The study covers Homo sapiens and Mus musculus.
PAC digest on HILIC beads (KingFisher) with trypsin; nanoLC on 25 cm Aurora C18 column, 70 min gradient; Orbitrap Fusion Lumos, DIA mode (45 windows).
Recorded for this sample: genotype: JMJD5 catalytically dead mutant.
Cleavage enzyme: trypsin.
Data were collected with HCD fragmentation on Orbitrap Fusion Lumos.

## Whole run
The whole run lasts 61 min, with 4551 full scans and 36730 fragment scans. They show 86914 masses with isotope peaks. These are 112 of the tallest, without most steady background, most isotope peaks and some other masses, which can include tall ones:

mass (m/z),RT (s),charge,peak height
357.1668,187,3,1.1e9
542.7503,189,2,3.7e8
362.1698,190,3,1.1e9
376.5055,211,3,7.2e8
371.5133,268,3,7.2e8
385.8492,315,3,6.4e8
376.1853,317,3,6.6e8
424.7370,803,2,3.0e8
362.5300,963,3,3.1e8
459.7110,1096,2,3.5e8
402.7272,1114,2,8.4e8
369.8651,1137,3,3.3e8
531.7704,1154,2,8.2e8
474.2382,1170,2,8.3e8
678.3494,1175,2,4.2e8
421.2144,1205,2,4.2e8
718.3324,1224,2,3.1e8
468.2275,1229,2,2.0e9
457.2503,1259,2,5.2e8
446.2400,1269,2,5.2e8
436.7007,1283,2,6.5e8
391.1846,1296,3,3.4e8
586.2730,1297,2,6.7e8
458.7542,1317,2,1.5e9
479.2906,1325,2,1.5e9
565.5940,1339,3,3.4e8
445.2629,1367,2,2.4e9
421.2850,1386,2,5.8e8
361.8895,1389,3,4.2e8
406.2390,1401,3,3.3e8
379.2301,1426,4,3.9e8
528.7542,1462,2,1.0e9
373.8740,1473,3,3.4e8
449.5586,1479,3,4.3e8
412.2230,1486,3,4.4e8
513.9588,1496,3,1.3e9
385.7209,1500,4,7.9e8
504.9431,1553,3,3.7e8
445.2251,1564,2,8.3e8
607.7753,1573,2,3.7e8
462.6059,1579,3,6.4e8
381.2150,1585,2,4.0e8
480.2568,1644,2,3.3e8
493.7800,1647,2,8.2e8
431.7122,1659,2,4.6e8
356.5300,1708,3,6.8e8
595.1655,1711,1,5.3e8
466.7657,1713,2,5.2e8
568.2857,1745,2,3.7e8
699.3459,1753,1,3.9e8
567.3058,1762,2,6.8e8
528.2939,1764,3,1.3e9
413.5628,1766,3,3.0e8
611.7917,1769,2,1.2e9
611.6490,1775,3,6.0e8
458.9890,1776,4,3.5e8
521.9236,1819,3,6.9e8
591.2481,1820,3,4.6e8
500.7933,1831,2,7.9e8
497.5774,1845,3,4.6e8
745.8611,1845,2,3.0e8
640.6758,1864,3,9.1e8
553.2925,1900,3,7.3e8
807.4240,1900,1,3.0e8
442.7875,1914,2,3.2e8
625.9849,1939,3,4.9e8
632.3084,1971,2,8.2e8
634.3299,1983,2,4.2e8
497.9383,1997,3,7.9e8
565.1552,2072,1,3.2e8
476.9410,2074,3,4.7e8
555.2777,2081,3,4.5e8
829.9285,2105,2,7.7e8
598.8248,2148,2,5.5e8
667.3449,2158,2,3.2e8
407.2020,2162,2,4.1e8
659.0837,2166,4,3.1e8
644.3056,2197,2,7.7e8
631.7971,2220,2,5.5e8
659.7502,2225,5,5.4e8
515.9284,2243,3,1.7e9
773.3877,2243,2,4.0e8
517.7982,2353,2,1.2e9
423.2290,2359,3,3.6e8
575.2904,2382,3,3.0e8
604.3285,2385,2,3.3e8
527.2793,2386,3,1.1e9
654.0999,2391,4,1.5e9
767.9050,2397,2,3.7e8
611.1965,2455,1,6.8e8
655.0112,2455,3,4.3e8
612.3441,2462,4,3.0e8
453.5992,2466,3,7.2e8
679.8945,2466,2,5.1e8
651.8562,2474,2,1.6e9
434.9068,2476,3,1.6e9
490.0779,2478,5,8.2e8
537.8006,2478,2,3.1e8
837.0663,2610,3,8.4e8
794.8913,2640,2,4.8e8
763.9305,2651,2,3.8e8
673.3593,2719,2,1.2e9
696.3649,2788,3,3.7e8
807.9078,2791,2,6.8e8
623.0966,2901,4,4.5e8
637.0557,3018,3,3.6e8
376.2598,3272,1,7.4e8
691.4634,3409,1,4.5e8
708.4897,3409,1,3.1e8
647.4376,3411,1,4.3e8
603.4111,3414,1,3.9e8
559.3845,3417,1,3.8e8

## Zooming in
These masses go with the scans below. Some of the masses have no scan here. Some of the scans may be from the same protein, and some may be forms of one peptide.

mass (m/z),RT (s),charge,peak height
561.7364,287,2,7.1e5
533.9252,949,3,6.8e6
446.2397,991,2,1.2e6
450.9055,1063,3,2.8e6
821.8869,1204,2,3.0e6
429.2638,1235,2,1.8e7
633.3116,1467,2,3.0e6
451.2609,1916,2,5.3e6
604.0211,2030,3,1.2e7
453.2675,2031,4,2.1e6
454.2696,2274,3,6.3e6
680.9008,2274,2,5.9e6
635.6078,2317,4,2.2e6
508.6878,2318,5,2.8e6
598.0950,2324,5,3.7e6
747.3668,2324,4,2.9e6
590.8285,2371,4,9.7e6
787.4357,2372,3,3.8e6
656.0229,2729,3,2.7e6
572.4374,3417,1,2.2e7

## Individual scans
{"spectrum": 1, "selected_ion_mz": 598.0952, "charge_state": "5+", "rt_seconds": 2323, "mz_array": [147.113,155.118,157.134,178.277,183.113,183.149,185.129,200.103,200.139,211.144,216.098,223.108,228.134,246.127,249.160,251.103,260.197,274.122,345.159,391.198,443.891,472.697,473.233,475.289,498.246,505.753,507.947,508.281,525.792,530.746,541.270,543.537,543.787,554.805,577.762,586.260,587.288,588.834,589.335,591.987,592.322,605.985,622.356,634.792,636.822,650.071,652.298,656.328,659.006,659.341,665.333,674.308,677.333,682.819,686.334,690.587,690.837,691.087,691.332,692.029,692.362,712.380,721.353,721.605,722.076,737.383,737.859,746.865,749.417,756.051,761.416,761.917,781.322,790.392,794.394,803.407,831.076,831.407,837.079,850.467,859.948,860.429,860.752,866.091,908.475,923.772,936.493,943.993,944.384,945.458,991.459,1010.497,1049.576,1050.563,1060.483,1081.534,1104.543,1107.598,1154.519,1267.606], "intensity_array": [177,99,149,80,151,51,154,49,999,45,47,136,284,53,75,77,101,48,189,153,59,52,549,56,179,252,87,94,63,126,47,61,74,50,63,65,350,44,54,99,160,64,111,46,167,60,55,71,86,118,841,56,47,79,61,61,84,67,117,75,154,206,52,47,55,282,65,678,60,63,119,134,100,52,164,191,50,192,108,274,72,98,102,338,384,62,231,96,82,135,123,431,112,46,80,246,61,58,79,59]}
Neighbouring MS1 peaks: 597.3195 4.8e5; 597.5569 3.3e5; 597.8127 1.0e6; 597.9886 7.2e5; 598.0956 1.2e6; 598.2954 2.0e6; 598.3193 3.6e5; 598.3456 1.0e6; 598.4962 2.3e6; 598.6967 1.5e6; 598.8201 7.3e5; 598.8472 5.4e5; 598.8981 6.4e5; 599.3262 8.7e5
Peak assignments:
147.113,y1
652.298,y6
945.458,y8
473.233,y8++
1060.483,y9
530.746,y9++
587.288,y10++
636.822,y11++
665.333,y12++
443.891,y12+++
746.865,y13++
498.246,y13+++
803.407,y14++
859.948,y15++
908.475,y16++
605.985,y16+++
943.993,y17++
756.051,y20+++
794.394,y21+++
837.079,y22+++
866.091,y23+++
228.134,b2
391.198,b3
586.260,b10++
634.792,b11++
691.332,b12++
790.392,y7-H2O
656.328,y12-H2O++
737.859,y13-H2O++
682.819,b12-NH3++
200.139,a2
183.149,internal PL-CO
211.144,internal PL
216.098,internal SQ
223.108,internal YS-CO
251.103,internal YS
Best candidate: NLYSQDNQHAPLLYGVLDHRMGTSEK [99%]
Protein: DNA-directed RNA polymerase III subunit RPC1 (POLR3A, O14802)

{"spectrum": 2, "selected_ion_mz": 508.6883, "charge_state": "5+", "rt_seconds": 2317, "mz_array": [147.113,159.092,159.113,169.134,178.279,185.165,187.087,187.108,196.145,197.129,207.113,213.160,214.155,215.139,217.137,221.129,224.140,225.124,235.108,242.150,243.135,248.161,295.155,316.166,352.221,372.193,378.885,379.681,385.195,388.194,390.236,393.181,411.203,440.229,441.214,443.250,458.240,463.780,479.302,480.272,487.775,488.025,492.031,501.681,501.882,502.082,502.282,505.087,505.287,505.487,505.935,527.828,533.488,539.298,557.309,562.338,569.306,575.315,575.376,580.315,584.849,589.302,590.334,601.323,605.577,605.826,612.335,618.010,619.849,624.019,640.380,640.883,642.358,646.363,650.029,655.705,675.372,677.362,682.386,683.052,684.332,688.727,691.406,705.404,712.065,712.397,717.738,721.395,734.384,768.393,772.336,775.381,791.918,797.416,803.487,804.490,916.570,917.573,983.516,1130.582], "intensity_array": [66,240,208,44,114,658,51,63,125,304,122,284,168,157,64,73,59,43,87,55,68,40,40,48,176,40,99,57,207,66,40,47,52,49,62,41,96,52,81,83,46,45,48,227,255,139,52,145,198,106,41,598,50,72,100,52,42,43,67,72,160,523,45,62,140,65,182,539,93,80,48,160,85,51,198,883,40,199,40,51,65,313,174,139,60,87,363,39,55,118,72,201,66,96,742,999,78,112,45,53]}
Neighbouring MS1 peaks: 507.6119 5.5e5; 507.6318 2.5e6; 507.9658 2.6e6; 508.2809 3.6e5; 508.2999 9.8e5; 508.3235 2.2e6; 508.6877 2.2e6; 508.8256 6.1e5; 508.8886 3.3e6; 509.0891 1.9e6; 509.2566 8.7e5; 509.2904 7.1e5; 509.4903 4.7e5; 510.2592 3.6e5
Peak assignments:
147.113,y1
248.161,y2
352.221,y9+++
584.849,y10++
390.236,y10+++
642.358,y11++
580.315,y15+++
618.010,y16+++
655.705,y17+++
688.727,y18+++
717.738,y19+++
242.150,b2
575.315,b5
479.302,b8++
527.828,b9++
791.918,b14++
224.140,b2-H2O
225.124,b2-NH3
372.193,b3-NH3
458.240,b4-H2O
557.309,b5-H2O
562.338,b10-H2O++
619.849,b11-H2O++
677.362,b12-H2O++
734.384,b13-H2O++
214.155,a2
505.087,p-H2O^5
505.287,p-NH3^5
505.487,p-NH3^5 isotope
Best candidate: QIFSVILRPSDDNPVRANLRTK [99%]
Protein: DNA-directed RNA polymerase III subunit RPC1 (POLR3A, O14802)

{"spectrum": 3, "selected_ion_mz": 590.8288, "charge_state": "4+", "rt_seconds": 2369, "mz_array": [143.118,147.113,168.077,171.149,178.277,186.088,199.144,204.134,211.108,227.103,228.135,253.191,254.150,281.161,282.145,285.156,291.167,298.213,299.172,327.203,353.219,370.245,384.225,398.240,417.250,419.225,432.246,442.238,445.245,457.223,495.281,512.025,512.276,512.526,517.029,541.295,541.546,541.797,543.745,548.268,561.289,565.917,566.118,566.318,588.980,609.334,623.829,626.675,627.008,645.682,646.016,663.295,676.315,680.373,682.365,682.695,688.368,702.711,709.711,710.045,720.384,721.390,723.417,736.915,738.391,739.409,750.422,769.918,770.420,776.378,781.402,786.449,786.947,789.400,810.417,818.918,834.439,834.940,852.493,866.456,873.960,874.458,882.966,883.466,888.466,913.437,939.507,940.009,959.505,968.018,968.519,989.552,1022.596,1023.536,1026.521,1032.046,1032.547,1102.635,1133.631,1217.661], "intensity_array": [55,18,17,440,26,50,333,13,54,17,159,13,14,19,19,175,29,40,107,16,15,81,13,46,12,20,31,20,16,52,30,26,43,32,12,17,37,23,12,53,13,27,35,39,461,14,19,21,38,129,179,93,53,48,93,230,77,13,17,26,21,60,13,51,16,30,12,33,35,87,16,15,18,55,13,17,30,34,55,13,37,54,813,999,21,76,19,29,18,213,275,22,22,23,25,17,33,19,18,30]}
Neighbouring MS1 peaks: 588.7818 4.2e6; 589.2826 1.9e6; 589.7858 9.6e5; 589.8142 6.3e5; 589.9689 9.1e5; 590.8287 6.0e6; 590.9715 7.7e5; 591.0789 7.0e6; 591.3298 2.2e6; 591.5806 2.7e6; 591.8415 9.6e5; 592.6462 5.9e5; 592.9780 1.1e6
Peak assignments:
147.113,y1
204.134,y2
291.167,y3
419.225,y4
548.268,y5
663.295,y6
776.378,y7
913.437,y8
457.223,y8++
1026.521,y9
720.384,y13++
769.918,y14++
834.439,y15++
882.966,y16++
588.980,y16+++
939.507,y17++
626.675,y17+++
968.018,y18++
645.682,y18+++
1032.046,y19++
688.368,y19+++
721.390,y20+++
541.295,y20++++
199.144,b2
298.213,b3
873.960,y16-H2O++
874.458,y16-NH3++
959.505,y18-NH3++
1023.536,y19-NH3++
171.149,a2
186.088,internal QG
227.103,internal PE
228.135,internal VQ
285.156,internal VQG
299.172,internal QGI
327.203,internal VVQ
384.225,internal VVQG
398.240,internal VQGI
541.546,y20++++ isotope
541.797,y20++++ 2nd isotope
627.008,y17+++ isotope
646.016,y18+++ isotope
770.420,y14++ isotope
834.940,y15++ isotope
883.466,y16++ isotope
940.009,y17++ isotope
968.519,y18++ isotope
1032.547,y19++ isotope
Best candidate: VVVQGIPEVSRAVIHIDEQSGK [99%]
Protein: DNA-directed RNA polymerase III subunit RPC1 (POLR3A, O14802)

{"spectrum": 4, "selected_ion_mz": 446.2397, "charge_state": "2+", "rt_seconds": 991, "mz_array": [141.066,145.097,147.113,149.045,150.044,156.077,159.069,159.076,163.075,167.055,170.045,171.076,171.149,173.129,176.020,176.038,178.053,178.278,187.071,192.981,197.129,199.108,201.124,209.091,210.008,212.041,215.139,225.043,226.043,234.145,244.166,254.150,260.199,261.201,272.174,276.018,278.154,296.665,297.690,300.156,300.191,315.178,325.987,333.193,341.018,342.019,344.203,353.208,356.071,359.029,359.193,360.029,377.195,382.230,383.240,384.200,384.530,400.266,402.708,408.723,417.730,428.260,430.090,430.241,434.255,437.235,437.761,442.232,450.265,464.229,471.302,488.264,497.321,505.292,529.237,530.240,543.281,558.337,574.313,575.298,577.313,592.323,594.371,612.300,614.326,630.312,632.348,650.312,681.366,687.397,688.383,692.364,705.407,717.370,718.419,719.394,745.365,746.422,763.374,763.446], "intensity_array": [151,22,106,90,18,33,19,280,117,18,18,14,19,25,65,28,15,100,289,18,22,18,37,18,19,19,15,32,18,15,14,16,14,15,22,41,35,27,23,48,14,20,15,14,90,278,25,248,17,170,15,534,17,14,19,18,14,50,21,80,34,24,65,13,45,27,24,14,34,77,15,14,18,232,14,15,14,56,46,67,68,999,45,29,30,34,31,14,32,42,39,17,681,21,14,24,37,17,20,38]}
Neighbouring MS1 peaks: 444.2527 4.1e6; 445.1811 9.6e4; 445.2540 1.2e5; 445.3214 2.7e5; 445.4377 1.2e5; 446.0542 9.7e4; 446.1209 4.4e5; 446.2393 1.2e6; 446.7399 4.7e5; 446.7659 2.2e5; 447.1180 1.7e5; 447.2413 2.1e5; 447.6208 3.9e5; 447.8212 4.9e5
Peak assignments:
147.113,y1
278.154,y2
434.255,y3
505.292,y4
592.323,y5
296.665,y5++
705.407,y6
353.208,y6++
417.730,y7++
187.071,b2
300.156,b3
614.326,b6
745.365,b7
488.264,y4-NH3
574.313,y5-H2O
575.298,y5-NH3
687.397,y6-H2O
688.383,y6-NH3
344.203,y6-H2O++
408.723,y7-H2O++
159.076,a2
717.370,a7
437.235,p-H2O++
173.129,internal LS-CO
201.124,internal LS
315.178,internal SAR
428.260,internal LSAR
Best candidate: GELSARMK [99%]
Protein: Rab3 GTPase-activating protein catalytic subunit (RAB3GAP1, Q15042)
Further peaks fit a co-eluting peptide: KPESTSFSAPRK, 3+, precursor 445.57. Ions: y3 400.266, b4 442.232, y4 471.302, b5 543.281, y5 558.337, b6 630.312

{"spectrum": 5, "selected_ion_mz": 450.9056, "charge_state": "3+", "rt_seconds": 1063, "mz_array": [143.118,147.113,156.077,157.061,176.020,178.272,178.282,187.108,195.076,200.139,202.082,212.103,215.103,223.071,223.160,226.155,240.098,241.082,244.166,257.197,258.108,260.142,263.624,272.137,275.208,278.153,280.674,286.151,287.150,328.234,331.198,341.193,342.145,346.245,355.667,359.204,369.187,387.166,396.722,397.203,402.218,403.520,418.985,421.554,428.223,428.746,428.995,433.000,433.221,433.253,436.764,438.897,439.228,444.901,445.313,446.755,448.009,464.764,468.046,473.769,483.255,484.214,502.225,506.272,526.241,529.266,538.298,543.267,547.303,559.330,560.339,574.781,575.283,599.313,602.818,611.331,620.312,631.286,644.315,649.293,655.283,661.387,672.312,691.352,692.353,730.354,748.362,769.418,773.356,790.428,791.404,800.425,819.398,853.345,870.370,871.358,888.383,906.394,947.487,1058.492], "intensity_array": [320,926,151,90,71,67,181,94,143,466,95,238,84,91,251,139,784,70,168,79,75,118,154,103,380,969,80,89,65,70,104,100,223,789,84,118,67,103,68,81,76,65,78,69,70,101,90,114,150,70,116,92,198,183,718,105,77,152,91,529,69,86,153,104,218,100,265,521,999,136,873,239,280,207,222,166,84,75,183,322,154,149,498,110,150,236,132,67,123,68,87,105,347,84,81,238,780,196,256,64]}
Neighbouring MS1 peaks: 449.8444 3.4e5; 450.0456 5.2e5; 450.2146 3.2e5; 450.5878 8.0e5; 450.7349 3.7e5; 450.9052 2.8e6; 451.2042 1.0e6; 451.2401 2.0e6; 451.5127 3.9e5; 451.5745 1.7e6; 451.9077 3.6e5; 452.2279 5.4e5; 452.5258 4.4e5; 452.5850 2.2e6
Peak assignments:
147.113,y1
275.208,y2
346.245,y3
445.313,y4
223.160,y4++
560.339,y5
280.674,y5++
661.387,y6
331.198,y6++
790.428,y7
473.769,y8++
547.303,y9++
611.331,y10++
258.108,b2
906.394,b7
257.197,y2-H2O
328.234,y3-H2O
464.764,y8-H2O++
538.298,y9-H2O++
602.818,y10-NH3++
240.098,b2-H2O
241.082,b2-NH3
387.166,b3-H2O
543.267,b4-H2O
272.137,b4-H2O++
672.312,b5-H2O
773.356,b6-H2O
888.383,b7-H2O
1058.492,b9-H2O
444.901,p-H2O+++
187.108,internal DV-CO
200.139,internal AK
215.103,internal DV
286.151,internal RE
433.221,internal FRE
502.225,internal RETD
Best candidate: EQFRETDVAKK [99%]
Protein: DNA-directed RNA polymerase III subunit RPC1 (POLR3A, O14802)

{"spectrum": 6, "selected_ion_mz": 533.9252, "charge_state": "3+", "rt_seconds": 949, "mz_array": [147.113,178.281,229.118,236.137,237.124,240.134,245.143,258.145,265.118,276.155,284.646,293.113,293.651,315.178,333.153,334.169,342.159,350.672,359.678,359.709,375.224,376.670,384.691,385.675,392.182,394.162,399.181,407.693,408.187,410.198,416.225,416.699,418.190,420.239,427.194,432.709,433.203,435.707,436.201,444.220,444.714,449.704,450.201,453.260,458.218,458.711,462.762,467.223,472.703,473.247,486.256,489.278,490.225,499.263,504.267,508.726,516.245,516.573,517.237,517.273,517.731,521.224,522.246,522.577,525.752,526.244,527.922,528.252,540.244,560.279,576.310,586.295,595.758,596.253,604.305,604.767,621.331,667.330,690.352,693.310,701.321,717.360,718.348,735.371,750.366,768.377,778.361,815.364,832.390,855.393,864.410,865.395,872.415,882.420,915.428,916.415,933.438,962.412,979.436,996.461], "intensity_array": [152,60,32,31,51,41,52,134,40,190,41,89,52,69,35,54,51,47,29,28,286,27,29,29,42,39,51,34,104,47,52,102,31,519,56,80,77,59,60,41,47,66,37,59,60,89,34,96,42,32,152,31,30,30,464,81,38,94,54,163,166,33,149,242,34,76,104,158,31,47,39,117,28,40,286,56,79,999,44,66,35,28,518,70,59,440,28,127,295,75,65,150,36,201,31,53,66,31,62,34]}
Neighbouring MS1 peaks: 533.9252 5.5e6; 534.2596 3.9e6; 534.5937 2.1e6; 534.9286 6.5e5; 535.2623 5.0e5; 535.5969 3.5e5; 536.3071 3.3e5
Peak assignments:
147.113,y1
276.155,y2
375.224,y3
504.267,y4
667.330,y5
334.169,y5++
768.377,y6
384.691,y6++
882.420,y7
996.461,y8
315.178,b3
416.225,b4
517.273,b5
604.305,b6
718.348,b7
359.678,b7++
832.390,b8
416.699,b8++
933.438,b9
467.223,b9++
258.145,y2-H2O
486.256,y4-H2O
750.366,y6-H2O
864.410,y7-H2O
865.395,y7-NH3
432.709,y7-H2O++
433.203,y7-NH3++
979.436,y8-NH3
490.225,y8-NH3++
499.263,b5-H2O
586.295,b6-H2O
293.651,b6-H2O++
701.321,b7-NH3
350.672,b7-H2O++
815.364,b8-NH3
407.693,b8-H2O++
408.187,b8-NH3++
915.428,b9-H2O
916.415,b9-NH3
458.218,b9-H2O++
458.711,b9-NH3++
540.244,b10-NH3++
604.767,b11-NH3++
489.278,a5
576.310,a6
690.352,a7
527.922,p-H2O+++
528.252,p-NH3+++
229.118,internal EV
237.124,internal TY-CO
265.118,internal TY
293.113,internal YE
392.182,internal YEV
394.162,internal TYE
521.224,internal YEVE
Best candidate: GTRTTSNNTYEVEK [99%]
Protein: DNA-directed RNA polymerase III subunit RPC1 (POLR3A, O14802)

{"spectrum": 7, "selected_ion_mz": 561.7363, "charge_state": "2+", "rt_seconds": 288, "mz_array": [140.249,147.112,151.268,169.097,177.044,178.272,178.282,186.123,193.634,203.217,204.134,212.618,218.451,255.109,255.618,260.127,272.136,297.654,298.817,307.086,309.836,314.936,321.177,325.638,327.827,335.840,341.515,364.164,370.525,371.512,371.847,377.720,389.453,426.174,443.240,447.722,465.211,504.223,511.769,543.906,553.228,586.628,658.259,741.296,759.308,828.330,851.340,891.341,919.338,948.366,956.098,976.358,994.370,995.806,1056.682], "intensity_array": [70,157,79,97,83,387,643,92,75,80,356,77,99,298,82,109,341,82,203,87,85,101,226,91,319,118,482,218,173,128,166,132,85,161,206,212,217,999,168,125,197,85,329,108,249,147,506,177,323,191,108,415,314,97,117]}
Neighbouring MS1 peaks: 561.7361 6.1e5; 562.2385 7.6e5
Peak assignments:
147.112,y1
204.134,y2
364.164,y3
465.211,y4
851.340,y7
426.174,y7++
504.223,y8++
272.136,b2
658.259,b5
759.308,b6
919.338,b7
976.358,b8
186.123,y2-H2O
255.109,b2-NH3
741.296,b6-H2O
891.341,a7
948.366,a8
553.228,p-NH3++
Best candidate: DRPC[+57.0215]ETC[+57.0215]GK [99%]
Protein: DNA-directed RNA polymerase III subunit RPC1 (POLR3A, O14802)

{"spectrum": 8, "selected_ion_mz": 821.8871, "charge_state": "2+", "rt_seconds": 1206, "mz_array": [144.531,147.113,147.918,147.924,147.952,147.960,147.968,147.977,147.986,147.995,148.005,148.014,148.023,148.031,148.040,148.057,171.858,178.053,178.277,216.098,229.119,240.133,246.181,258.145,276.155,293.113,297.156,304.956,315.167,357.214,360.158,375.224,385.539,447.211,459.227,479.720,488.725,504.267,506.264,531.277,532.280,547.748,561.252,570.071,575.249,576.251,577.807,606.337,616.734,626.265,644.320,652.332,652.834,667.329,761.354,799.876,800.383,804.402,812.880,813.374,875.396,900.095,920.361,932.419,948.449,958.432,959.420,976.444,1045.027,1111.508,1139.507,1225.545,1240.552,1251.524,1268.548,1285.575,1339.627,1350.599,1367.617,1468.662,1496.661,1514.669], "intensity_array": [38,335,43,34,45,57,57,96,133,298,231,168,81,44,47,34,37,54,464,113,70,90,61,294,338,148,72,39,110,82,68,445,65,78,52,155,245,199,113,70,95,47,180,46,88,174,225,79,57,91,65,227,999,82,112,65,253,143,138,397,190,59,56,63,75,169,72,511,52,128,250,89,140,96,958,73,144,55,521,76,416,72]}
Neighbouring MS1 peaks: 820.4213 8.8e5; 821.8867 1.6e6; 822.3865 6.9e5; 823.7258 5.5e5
Against scan 6, the neutral mass is about 43.01 Da heavier. Recurring here: that scan's y1, y2, y3, y4 and y5. Shifted by that mass, divided by the ion's charge: that scan's b4 to 459.227, b7 to 761.354, b8 to 875.396, b9 to 976.444, b9++ to 488.725.
Peak assignments:
147.113,y1
276.155,y2
375.224,y3
504.267,y4
667.329,y5
459.227,b4
761.354,b7
875.396,b8
976.444,b9
488.725,b9++
1139.507,b10
1268.548,b11
1367.617,b12
1496.661,b13
258.145,y2-H2O
357.214,y3-H2O
958.432,b9-H2O
959.420,b9-NH3
479.720,b9-H2O++
561.252,b10-H2O++
1251.524,b11-NH3
626.265,b11-NH3++
1350.599,b12-NH3
948.449,a9
1111.508,a10
1240.552,a11
1339.627,a12
1468.662,a13
812.880,p-H2O++
813.374,p-NH3++
216.098,internal NT
229.119,internal EV
293.113,internal YE
Best candidate: [+43.0058]-GTRTTSNNTYEVEK [70%]
Protein: DNA-directed RNA polymerase III subunit RPC1 (POLR3A, O14802), if the peptide is right

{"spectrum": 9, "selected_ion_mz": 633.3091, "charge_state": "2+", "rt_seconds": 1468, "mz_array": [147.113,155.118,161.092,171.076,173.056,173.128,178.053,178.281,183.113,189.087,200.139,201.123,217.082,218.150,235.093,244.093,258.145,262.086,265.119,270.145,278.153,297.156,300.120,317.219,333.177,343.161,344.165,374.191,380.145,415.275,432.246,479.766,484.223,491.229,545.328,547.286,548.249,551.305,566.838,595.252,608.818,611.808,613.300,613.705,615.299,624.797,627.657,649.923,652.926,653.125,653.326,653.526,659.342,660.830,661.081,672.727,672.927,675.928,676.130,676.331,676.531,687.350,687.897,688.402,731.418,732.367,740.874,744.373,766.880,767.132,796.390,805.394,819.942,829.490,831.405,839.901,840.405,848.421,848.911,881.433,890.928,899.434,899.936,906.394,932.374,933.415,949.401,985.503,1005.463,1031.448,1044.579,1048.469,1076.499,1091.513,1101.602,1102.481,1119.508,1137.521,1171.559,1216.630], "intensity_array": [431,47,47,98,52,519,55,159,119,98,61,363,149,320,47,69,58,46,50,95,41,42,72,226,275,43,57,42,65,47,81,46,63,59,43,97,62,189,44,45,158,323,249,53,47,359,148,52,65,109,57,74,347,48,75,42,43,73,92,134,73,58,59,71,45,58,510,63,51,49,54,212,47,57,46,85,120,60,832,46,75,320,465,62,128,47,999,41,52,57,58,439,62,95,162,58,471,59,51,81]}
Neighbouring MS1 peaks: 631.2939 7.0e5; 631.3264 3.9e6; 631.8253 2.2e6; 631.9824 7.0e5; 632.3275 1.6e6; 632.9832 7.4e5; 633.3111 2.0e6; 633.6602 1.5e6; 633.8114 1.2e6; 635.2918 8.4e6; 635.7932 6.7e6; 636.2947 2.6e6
Peak assignments:
147.113,y1
218.150,y2
317.219,y3
432.246,y4
547.286,y9++
173.056,b1
949.401,b7
1048.469,b8
1119.508,b9
200.139,y2-H2O
201.123,y2-NH3
258.145,y5-H2O++
932.374,b7-NH3
1031.448,b8-NH3
1102.481,b9-NH3
1091.513,a9
624.797,p-NH3++
Best candidate: [+43.0058]-EQFRETDVAK [85%]
Protein: DNA-directed RNA polymerase III subunit RPC1 (POLR3A, O14802)

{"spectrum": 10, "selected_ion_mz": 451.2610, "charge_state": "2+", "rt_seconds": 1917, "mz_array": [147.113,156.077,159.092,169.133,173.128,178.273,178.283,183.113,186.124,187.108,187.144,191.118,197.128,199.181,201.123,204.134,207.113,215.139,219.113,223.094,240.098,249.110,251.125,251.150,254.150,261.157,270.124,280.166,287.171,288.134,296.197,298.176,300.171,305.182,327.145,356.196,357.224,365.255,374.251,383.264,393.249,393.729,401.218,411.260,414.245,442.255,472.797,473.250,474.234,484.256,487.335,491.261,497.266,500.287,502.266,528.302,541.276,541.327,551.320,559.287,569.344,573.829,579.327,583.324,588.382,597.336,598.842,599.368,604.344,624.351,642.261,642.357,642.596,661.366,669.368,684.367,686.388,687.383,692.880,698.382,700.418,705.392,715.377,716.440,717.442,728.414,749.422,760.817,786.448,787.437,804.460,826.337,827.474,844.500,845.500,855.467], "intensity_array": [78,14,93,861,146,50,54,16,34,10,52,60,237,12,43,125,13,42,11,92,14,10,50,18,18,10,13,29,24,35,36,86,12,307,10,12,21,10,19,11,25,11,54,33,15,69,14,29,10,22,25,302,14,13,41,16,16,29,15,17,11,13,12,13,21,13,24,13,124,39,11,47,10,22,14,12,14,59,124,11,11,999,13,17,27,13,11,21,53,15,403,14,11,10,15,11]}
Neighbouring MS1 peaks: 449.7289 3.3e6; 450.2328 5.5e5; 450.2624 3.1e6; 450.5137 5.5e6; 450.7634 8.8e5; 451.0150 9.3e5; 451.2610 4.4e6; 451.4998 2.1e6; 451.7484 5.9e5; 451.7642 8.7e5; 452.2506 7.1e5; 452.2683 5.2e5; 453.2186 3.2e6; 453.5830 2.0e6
Peak assignments:
147.113,y1
204.134,y2
305.182,y3
491.261,y4
604.344,y5
705.392,y6
804.460,y7
197.128,b2
298.176,b3
411.260,b4
597.336,b5
698.382,b6
186.124,y2-H2O
187.108,y2-NH3
287.171,y3-H2O
473.250,y4-H2O
474.234,y4-NH3
687.383,y6-H2O
786.448,y7-H2O
787.437,y7-NH3
393.729,y7-H2O++
280.166,b3-H2O
393.249,b4-H2O
579.327,b5-H2O
169.133,a2
383.264,a4
569.344,a5
442.255,p-H2O++
173.128,internal VT-CO
183.113,internal VT-H2O
187.144,internal TL-CO
201.123,internal VT
215.139,internal TL
270.124,internal WT-H2O
288.134,internal WT
300.171,internal LW
401.218,internal TLW
500.287,internal VTLW
502.266,internal TLWT
159.092,immonium W
Best candidate: PVTLWTGK [99%]
Protein: DNA-directed RNA polymerase III subunit RPC1 (POLR3A, O14802)

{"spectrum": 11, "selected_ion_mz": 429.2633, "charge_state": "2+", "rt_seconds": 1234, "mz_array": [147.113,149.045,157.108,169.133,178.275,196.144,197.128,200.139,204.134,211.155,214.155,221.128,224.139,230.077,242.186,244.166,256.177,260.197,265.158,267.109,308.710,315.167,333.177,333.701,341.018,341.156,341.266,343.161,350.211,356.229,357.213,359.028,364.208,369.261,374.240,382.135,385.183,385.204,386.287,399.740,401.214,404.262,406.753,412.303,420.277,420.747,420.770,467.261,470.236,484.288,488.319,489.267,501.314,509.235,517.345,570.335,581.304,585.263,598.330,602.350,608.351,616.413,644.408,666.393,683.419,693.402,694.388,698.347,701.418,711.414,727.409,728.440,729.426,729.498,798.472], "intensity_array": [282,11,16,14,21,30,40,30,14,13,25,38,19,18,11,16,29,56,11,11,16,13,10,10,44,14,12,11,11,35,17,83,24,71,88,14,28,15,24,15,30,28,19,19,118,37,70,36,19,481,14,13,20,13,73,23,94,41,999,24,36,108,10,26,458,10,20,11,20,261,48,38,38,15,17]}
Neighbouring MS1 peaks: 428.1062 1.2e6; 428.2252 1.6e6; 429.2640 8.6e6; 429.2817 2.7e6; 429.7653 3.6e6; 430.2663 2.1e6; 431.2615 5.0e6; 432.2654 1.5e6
Peak assignments:
147.113,y1
260.197,y2
374.240,y3
489.267,y4
602.350,y5
701.418,y6
256.177,b2
369.261,b3
484.288,b4
598.330,b5
711.414,b6
242.186,y2-H2O
356.229,y3-H2O
357.213,y3-NH3
467.261,b4-NH3
581.304,b5-NH3
693.402,b6-H2O
694.388,b6-NH3
341.266,a3
570.335,a5
683.419,a6
420.747,p-NH3++
230.077,internal DN
343.161,internal LDN
Best candidate: RVLDNIK [99%]
Protein: DNA-directed RNA polymerase III subunit RPC1 (POLR3A, O14802)

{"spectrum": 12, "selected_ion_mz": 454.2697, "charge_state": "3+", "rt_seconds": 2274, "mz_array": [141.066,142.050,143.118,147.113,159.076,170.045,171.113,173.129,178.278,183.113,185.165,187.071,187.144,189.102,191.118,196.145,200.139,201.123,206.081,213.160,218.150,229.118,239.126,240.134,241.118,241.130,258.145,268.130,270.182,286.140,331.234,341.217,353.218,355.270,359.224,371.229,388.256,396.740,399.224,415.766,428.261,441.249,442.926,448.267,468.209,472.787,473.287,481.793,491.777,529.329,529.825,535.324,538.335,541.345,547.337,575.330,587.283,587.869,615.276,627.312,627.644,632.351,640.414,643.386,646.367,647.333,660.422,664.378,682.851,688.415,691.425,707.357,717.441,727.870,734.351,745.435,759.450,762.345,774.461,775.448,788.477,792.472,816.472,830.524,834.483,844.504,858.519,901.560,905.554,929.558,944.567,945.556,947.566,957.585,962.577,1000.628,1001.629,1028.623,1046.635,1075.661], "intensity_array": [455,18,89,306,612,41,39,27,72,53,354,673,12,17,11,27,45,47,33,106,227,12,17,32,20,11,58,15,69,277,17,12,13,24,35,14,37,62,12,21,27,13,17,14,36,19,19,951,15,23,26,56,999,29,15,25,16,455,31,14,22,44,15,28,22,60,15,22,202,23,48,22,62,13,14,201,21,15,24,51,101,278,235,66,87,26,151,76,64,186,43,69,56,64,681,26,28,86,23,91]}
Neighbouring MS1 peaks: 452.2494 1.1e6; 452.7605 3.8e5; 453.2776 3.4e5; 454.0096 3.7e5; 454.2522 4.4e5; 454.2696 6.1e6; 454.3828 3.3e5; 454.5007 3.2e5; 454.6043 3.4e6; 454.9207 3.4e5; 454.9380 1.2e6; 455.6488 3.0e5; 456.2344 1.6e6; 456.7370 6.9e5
Peak assignments:
147.113,y1
218.150,y2
331.234,y3
388.256,y4
535.324,y5
691.425,y6
792.472,y7
396.740,y7++
905.554,y8
962.577,y9
481.793,y9++
1075.661,y10
538.335,y10++
359.224,y10+++
587.869,y11++
187.071,b2
286.140,b3
399.224,b4
200.139,y2-H2O
201.123,y2-NH3
371.229,y4-NH3
774.461,y7-H2O
775.448,y7-NH3
944.567,y9-H2O
945.556,y9-NH3
472.787,y9-H2O++
529.329,y10-H2O++
529.825,y10-NH3++
643.386,y12-H2O++
268.130,b3-H2O
159.076,a2
258.145,a3
448.267,p-H2O+++
143.118,internal LG-CO
171.113,internal LG
185.165,internal VL-CO
213.160,internal VL
229.118,internal EV
270.182,internal VLG
428.261,internal GITR
473.287,y9-H2O++ isotope
Best candidate: GEVLGITRFGLAK [99%]
Protein: DNA-directed RNA polymerase III subunit RPC1 (POLR3A, O14802)

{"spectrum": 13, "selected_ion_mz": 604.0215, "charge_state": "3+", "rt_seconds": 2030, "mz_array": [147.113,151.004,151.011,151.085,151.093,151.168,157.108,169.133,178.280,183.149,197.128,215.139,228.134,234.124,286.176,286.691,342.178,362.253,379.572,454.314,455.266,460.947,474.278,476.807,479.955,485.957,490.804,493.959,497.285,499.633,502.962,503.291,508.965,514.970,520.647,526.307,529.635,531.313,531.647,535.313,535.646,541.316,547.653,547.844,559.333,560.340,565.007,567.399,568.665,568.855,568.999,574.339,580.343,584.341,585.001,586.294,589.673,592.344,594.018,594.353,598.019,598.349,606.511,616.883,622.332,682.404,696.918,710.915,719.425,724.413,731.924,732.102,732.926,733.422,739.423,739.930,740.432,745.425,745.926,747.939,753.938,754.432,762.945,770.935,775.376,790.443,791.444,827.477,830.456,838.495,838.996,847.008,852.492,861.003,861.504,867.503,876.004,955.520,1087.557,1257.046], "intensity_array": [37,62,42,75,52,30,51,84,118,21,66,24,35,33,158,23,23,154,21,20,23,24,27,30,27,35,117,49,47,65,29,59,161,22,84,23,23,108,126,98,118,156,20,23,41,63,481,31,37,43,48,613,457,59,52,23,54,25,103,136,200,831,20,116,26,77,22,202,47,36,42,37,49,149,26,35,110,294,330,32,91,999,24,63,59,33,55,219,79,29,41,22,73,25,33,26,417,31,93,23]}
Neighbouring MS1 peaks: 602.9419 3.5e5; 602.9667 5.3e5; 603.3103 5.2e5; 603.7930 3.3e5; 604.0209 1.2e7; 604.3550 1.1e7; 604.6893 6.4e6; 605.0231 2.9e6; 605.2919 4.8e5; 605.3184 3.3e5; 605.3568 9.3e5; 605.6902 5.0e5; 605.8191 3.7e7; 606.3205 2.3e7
Peak assignments:
286.176,y3
830.456,y8
1087.557,y10
622.332,y11++
770.935,y14++
827.477,y15++
454.314,b4
567.399,b5
362.253,b6++
490.804,b8++
568.855,b9++
719.425,b12++
762.945,b13++
861.003,b15++
560.340,b9-NH3++
616.883,b10-NH3++
682.404,b11-NH3++
710.915,b12-NH3++
753.938,b13-H2O++
754.432,b13-NH3++
852.492,b15-NH3++
598.019,p-H2O+++
598.349,p-NH3+++
861.504,b15++ isotope
Best candidate: RLIALRQERLMGSPVA [99%]
Protein: Serine/Arginine-related protein 53 (RSRC1, Q96IZ7)

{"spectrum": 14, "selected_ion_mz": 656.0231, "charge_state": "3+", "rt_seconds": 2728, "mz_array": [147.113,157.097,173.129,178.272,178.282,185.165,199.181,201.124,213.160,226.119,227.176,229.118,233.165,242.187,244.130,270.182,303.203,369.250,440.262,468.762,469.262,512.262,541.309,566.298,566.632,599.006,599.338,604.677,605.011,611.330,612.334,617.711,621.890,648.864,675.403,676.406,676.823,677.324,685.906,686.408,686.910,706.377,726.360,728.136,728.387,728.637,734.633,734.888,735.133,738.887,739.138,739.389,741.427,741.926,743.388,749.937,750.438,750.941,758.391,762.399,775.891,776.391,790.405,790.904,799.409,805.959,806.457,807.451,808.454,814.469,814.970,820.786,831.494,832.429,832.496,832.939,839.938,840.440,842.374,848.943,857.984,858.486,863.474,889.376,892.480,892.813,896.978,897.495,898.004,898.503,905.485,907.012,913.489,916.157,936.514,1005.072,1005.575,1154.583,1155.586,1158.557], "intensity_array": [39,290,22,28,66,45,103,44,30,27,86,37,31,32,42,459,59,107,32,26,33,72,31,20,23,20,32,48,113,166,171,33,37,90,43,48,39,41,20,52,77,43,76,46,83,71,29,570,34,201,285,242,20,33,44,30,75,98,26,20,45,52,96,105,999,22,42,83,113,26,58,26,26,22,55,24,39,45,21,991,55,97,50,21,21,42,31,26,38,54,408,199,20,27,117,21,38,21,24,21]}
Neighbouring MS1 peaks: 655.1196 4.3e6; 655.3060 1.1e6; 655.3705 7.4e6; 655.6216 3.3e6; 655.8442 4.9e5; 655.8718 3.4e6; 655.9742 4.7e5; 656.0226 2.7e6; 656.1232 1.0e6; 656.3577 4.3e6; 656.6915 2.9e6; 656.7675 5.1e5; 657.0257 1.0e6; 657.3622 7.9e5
Peak assignments:
147.113,y1
303.203,y3
440.262,y4
541.309,y5
743.388,y7
913.489,y9
648.864,y12++
706.377,y13++
734.888,y14++
799.409,y15++
848.943,y16++
566.298,y16+++
905.485,y17++
157.097,b1
270.182,b2
369.250,b3
832.429,b15++
726.360,y7-NH3
790.405,y15-H2O++
839.938,y16-H2O++
896.978,y17-NH3++
242.187,a2
185.165,internal LV-CO
201.124,internal VE-CO
213.160,internal LV
229.118,internal VE
566.632,y16+++ isotope
790.904,y15-H2O++ isotope
840.440,y16-H2O++ isotope
Best candidate: [+43.0058]-LLVEGDNLRAVMATHGVK [85%]
Protein: DNA-directed RNA polymerase III subunit RPC1 (POLR3A, O14802)

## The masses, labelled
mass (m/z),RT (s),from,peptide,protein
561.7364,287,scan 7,DRPC[+57.0215]ETC[+57.0215]GK,POLR3A
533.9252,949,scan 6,GTRTTSNNTYEVEK,POLR3A
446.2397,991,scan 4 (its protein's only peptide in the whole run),GELSARMK,RAB3GAP1 (rests on one peptide)
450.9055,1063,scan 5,EQFRETDVAKK,POLR3A
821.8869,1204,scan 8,[+43.0058]-GTRTTSNNTYEVEK (uncertain),"POLR3A, if the peptide is right"
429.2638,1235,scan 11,RVLDNIK,POLR3A
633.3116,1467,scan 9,[+43.0058]-EQFRETDVAK,POLR3A
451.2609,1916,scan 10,PVTLWTGK,POLR3A
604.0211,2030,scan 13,RLIALRQERLMGSPVA,RSRC1
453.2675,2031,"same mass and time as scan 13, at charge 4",RLIALRQERLMGSPVA,RSRC1
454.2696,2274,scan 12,GEVLGITRFGLAK,POLR3A
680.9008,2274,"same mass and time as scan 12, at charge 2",GEVLGITRFGLAK,POLR3A
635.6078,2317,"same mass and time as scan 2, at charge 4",QIFSVILRPSDDNPVRANLRTK,POLR3A
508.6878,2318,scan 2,QIFSVILRPSDDNPVRANLRTK,POLR3A
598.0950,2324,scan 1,NLYSQDNQHAPLLYGVLDHRMGTSEK,POLR3A
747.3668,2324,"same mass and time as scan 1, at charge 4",NLYSQDNQHAPLLYGVLDHRMGTSEK,POLR3A
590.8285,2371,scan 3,VVVQGIPEVSRAVIHIDEQSGK,POLR3A
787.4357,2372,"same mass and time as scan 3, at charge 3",VVVQGIPEVSRAVIHIDEQSGK,POLR3A
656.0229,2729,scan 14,[+43.0058]-LLVEGDNLRAVMATHGVK,POLR3A
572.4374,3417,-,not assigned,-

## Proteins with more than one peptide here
- Scans 1, 2, 3, 5, 6, 7, 9, 10, 11, 12 and 14: 11 peptides of DNA-directed RNA polymerase III subunit RPC1 (POLR3A, O14802). These scans cover residues 4-14, 40-74, 591-620, 923-929, 1199-1220, 1225-1256 and 1298-1310 of its 1390 residues. Scan 8 may belong here too.